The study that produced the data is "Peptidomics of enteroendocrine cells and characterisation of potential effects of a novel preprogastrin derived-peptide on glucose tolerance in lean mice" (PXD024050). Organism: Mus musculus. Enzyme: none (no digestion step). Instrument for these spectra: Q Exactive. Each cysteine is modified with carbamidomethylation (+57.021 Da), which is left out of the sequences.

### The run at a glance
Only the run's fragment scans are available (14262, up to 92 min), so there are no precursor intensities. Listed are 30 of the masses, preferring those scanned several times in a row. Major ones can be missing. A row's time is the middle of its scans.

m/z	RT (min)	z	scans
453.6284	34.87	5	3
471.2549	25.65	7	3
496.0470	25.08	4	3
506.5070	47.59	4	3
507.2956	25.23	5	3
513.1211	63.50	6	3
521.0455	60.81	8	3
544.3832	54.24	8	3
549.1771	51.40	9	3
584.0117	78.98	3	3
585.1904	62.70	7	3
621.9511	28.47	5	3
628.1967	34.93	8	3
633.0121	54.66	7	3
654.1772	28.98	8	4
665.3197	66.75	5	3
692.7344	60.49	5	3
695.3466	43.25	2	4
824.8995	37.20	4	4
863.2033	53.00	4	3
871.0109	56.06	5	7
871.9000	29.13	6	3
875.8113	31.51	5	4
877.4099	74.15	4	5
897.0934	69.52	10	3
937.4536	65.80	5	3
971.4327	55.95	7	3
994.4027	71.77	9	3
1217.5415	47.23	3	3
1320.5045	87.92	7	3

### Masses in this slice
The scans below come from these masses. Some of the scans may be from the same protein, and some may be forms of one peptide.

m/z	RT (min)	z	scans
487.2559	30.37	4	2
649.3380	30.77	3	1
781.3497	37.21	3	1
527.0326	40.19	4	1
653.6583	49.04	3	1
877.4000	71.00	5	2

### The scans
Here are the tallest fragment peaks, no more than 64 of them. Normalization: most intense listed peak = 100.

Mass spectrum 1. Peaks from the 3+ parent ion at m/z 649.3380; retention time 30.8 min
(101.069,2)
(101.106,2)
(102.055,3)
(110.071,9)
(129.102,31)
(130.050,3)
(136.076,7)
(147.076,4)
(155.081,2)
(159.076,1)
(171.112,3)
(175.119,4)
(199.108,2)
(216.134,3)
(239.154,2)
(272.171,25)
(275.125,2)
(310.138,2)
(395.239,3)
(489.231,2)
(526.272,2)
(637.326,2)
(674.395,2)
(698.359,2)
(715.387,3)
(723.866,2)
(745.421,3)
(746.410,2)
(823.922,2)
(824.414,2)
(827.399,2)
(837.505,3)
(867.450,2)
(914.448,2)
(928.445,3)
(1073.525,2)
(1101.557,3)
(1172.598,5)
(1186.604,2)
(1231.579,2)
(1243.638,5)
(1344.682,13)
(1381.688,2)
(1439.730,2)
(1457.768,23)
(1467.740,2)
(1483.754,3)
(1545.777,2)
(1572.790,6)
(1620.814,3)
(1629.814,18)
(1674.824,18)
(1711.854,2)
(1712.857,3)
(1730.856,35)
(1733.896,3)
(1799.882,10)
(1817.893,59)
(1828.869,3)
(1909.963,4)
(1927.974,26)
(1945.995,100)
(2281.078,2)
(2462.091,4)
Peaks accounted for: y(1) +R 175.119 | y(2) +P 272.171 | y(6) 715.387 | y(10) 1101.557 | y(11) +A 1172.598 | y(12) +A 1243.638 | y(13) +T 1344.682 | y(14) +I 1457.768 | y(15) +D 1572.790 | y(16) +G 1629.814 | y(17) +T 1730.856 | y(18) +S 1817.893 | b(2) +KS 216.134 | b(5) +TGD 489.231 | b(16) 1545.777 | b(17) +E 1674.824 | y(6)-NH3 698.359 | y(7)-NH3 827.399 | y(8)-NH3 928.445 | y(17)-H2O 1712.857 | y(18)-H2O 1799.882 | b(2)-NH3 199.108 | a(1) 101.106 | prec 1945.995 | internal-TG 159.076 | immonium E 102.055
Proposed peptides:
1. KSTGDITAAGVTEASREPR | high
Source protein: Tight junction protein 2 (Tjp2, Q9Z0U1)

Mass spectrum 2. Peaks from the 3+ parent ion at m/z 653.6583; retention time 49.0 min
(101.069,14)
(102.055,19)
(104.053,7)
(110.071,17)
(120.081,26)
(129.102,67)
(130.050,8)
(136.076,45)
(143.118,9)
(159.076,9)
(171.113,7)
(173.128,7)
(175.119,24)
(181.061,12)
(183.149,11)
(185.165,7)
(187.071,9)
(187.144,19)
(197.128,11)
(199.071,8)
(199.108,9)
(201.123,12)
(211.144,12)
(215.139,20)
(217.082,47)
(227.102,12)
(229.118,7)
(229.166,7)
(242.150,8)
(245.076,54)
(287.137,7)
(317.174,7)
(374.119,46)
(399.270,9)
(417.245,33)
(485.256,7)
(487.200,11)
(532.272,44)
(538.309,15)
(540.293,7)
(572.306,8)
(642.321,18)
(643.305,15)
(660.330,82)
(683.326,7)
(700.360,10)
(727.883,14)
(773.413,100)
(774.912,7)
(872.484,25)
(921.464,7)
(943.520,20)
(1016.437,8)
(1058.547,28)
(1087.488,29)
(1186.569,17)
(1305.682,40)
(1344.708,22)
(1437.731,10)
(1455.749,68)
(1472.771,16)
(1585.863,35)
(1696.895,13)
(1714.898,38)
Peaks accounted for: y(1) +R 175.119 | y(3) +LE 417.245 | y(4) +D 532.272 | y(5) +Q 660.330 | y(6) +I 773.413 | y(7) +V 872.484 | y(8) +A 943.520 | y(9) +D 1058.547 | y(12) +GTK 1344.708 | y(13) +Q 1472.771 | y(14) +I 1585.863 | y(15) +E 1714.898 | y(15)+++ 572.306 | b(2) +DE 245.076 | b(3) +E 374.119 | b(4) +I 487.200 | b(10) 1087.488 | b(11) +V 1186.569 | y(2)-NH3 287.137 | y(5)-H2O 642.321 | y(5)-NH3 643.305 | y(13)-NH3 1455.749 | y(13)-H2O++ 727.883 | y(15)-H2O 1696.895 | a(2) 217.082 | internal-AV-CO 143.118 | internal-GT 159.076 | internal-AV 171.113 | internal-DA 187.071 | internal-DL-CO 201.123 | internal-DL 229.118 | internal-IQ 242.150 | immonium E 102.055
Proposed peptides:
1. DEEIQGTKDAVIQDLER | high
Source protein: Palladin (Palld, Q9ET54)

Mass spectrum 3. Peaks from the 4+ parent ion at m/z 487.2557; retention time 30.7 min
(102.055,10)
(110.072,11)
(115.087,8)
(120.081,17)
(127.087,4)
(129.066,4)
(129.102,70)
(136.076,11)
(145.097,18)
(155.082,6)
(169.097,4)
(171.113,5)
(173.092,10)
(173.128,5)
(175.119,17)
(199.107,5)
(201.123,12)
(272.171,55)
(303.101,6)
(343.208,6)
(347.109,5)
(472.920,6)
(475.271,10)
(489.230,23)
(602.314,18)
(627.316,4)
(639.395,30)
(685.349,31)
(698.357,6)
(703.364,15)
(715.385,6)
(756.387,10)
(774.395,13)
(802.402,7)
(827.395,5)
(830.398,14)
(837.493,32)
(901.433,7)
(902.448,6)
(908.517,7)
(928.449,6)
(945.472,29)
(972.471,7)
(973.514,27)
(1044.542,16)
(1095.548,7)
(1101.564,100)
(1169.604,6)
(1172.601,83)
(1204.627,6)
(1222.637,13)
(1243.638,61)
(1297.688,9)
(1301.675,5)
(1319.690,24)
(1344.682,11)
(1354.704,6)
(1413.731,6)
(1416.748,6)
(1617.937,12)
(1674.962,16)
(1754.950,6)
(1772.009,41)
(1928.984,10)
The same neutral mass as scan 1, in a different charge state and at about the same time. Shared peaks include that scan's b(5), y(1), y(2), y(6), y(10), y(11), y(12) and y(13).
Peaks accounted for: y(1) +R 175.119 | y(2) +P 272.171 | y(6) 715.385 | y(8) +TE 945.472 | y(9) +V 1044.542 | y(10) +G 1101.564 | y(11) +A 1172.601 | y(12) +A 1243.638 | y(13) +T 1344.682 | b(5) 489.230 | b(6) +I 602.314 | b(7) +T 703.364 | b(8) +A 774.395 | y(5)-NH3 627.316 | y(6)-NH3 698.357 | y(7)-NH3 827.395 | y(8)-NH3 928.449 | b(2)-NH3 199.107 | b(7)-H2O 685.349 | b(8)-H2O 756.387 | internal-AG 129.066 | internal-TA-CO 145.097 | internal-TA-H2O 155.082 | internal-TA 173.092 | internal-VT-CO 173.128 | internal-VT 201.123 | immonium E 102.055
Proposed peptides:
1. KSTGDITAAGVTEASREPR | high
Source protein: Tight junction protein 2 (Tjp2, Q9Z0U1)

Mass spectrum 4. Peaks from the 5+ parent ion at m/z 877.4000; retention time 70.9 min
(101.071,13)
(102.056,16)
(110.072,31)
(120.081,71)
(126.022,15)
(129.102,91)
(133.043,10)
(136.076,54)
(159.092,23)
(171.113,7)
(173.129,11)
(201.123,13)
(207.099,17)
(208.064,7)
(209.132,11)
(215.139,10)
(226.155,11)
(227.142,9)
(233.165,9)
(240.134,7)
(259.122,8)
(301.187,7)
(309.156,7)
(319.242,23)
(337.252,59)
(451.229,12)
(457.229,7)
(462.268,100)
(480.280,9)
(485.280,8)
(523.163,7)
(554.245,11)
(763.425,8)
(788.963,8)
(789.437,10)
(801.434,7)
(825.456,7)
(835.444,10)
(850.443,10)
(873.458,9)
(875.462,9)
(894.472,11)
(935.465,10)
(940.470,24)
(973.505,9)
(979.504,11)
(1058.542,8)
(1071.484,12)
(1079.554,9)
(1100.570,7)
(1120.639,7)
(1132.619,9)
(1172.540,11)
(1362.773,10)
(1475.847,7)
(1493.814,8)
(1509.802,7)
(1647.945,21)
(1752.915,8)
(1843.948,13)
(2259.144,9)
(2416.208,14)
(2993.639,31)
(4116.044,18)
Peaks accounted for: -
Proposed peptides: unknown

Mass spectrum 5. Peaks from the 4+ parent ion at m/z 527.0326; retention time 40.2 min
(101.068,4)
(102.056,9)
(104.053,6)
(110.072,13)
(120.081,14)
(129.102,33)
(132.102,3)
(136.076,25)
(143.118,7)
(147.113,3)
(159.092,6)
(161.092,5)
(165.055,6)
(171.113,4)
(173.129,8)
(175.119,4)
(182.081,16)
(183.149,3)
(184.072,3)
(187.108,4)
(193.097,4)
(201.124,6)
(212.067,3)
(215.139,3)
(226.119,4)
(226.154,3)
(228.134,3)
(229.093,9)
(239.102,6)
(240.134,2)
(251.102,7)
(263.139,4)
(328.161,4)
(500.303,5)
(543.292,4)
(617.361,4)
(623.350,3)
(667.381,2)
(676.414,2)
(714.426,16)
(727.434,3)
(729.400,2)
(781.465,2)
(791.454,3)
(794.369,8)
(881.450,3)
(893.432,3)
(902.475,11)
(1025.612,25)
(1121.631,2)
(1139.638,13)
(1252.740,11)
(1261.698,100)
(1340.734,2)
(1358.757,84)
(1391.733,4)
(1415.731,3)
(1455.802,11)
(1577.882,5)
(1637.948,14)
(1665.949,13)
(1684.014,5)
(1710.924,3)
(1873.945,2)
Peaks accounted for: y(1) +Y 182.081 | y(2) +G 239.102 | b(4) 543.292 | b(11) 1261.698 | b(12) +P 1358.757 | b(13) +P 1455.802 | b(15) +PI 1665.949 | b(4)-H2O++ 263.139 | b(12)-H2O 1340.734 | a(15) 1637.948 | internal-SL-CO 173.129 | internal-SL 201.124 | immonium E 102.056 | immonium Y 136.076
Proposed peptides:
1. RKEEPPSLRPAPPPISGGGY | fairly high
Source protein: Fibrinogen beta chain (Fgb, Q8K0E8)

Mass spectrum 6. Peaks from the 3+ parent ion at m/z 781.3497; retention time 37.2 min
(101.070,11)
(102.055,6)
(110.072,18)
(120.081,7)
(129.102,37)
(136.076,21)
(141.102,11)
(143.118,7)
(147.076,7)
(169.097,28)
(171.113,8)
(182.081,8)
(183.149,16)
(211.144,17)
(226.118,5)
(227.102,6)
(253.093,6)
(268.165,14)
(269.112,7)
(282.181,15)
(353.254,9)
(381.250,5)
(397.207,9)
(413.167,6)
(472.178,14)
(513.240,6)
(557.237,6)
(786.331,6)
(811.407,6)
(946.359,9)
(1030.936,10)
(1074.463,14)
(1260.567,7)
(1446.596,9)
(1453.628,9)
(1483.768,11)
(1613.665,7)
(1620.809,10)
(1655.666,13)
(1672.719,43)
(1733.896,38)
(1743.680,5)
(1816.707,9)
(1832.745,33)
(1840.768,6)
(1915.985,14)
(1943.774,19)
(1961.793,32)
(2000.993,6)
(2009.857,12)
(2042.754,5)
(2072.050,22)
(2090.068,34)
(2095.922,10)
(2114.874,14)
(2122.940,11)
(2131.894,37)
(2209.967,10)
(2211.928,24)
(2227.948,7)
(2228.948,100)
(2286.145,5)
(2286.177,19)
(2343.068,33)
Peaks accounted for: y(4) 472.178 | y(7) +SVQ 786.331 | y(8) +C 946.359 | y(9) +K 1074.463 | y(11) +SV 1260.567 | y(15) 1672.719 | y(16) +C 1832.745 | y(17) +E 1961.793 | y(18)++ +V 1030.936 | y(19) +A 2131.894 | y(20) +P 2228.948 | b(2) +LP 211.144 | b(3) +A 282.181 | b(4) +V 381.250 | b(19) 2122.940 | b(20) +S 2209.967 | y(17)-H2O 1943.774 | y(19)-NH3 2114.874 | y(20)-NH3 2211.928 | a(2) 183.149 | a(4) 353.254 | internal-PA-CO 141.102 | internal-AV-CO 143.118 | internal-PA 169.097 | internal-AV 171.113 | internal-PE 227.102 | internal-HD 253.093 | internal-PAV 268.165 | internal-PAVE 397.207 | internal-PEGE 413.167 | internal-PAVEC 557.237 | immonium Q 101.070 | immonium E 102.055 | immonium H 110.072
Proposed peptides:
1. LPAVECPEGESVKCSVQHDSN | high
Source protein: Ig-like domain-containing protein (Q9DCD9)

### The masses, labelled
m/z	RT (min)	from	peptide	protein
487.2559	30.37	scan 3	KSTGDITAAGVTEASREPR	Tjp2
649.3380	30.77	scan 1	KSTGDITAAGVTEASREPR	Tjp2
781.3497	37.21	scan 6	LPAVECPEGESVKCSVQHDSN	Ig-like domain-containing protein (Q9DCD9)
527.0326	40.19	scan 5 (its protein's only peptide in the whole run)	RKEEPPSLRPAPPPISGGGY	Fgb (rests on one peptide)
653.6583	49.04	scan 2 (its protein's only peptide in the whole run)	DEEIQGTKDAVIQDLER	Palld (rests on one peptide)
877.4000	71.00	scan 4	unknown	-